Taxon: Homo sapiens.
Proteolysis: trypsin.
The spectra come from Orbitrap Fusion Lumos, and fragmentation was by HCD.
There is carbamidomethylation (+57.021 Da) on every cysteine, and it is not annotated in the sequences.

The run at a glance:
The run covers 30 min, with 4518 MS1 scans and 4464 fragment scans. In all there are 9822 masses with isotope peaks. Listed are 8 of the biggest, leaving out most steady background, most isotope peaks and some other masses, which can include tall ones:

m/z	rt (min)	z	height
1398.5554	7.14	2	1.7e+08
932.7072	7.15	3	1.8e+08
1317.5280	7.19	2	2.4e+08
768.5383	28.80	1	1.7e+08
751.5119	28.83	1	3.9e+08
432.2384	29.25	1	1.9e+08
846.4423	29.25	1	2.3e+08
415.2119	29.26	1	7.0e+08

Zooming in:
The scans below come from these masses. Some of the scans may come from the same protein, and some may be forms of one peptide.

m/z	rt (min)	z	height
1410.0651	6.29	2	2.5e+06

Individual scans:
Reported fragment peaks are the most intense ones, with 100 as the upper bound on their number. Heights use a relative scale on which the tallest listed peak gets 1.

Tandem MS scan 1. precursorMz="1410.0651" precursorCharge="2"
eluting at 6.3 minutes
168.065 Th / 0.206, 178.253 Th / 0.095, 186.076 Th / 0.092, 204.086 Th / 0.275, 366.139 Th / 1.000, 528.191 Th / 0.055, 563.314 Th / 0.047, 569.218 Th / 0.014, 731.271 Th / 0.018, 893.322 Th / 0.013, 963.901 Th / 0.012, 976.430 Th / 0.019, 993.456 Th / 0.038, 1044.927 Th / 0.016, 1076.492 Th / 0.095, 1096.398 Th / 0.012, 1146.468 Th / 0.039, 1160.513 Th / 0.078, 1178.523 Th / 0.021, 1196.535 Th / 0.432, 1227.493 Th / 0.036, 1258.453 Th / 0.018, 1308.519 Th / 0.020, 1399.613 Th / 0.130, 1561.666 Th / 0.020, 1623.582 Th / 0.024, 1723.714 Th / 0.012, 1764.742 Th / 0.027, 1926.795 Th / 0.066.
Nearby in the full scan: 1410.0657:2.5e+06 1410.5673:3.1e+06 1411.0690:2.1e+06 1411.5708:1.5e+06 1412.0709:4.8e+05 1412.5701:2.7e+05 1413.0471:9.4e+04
Peak annotations: -
Assignment: not identified

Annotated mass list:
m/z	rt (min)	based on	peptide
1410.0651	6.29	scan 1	no label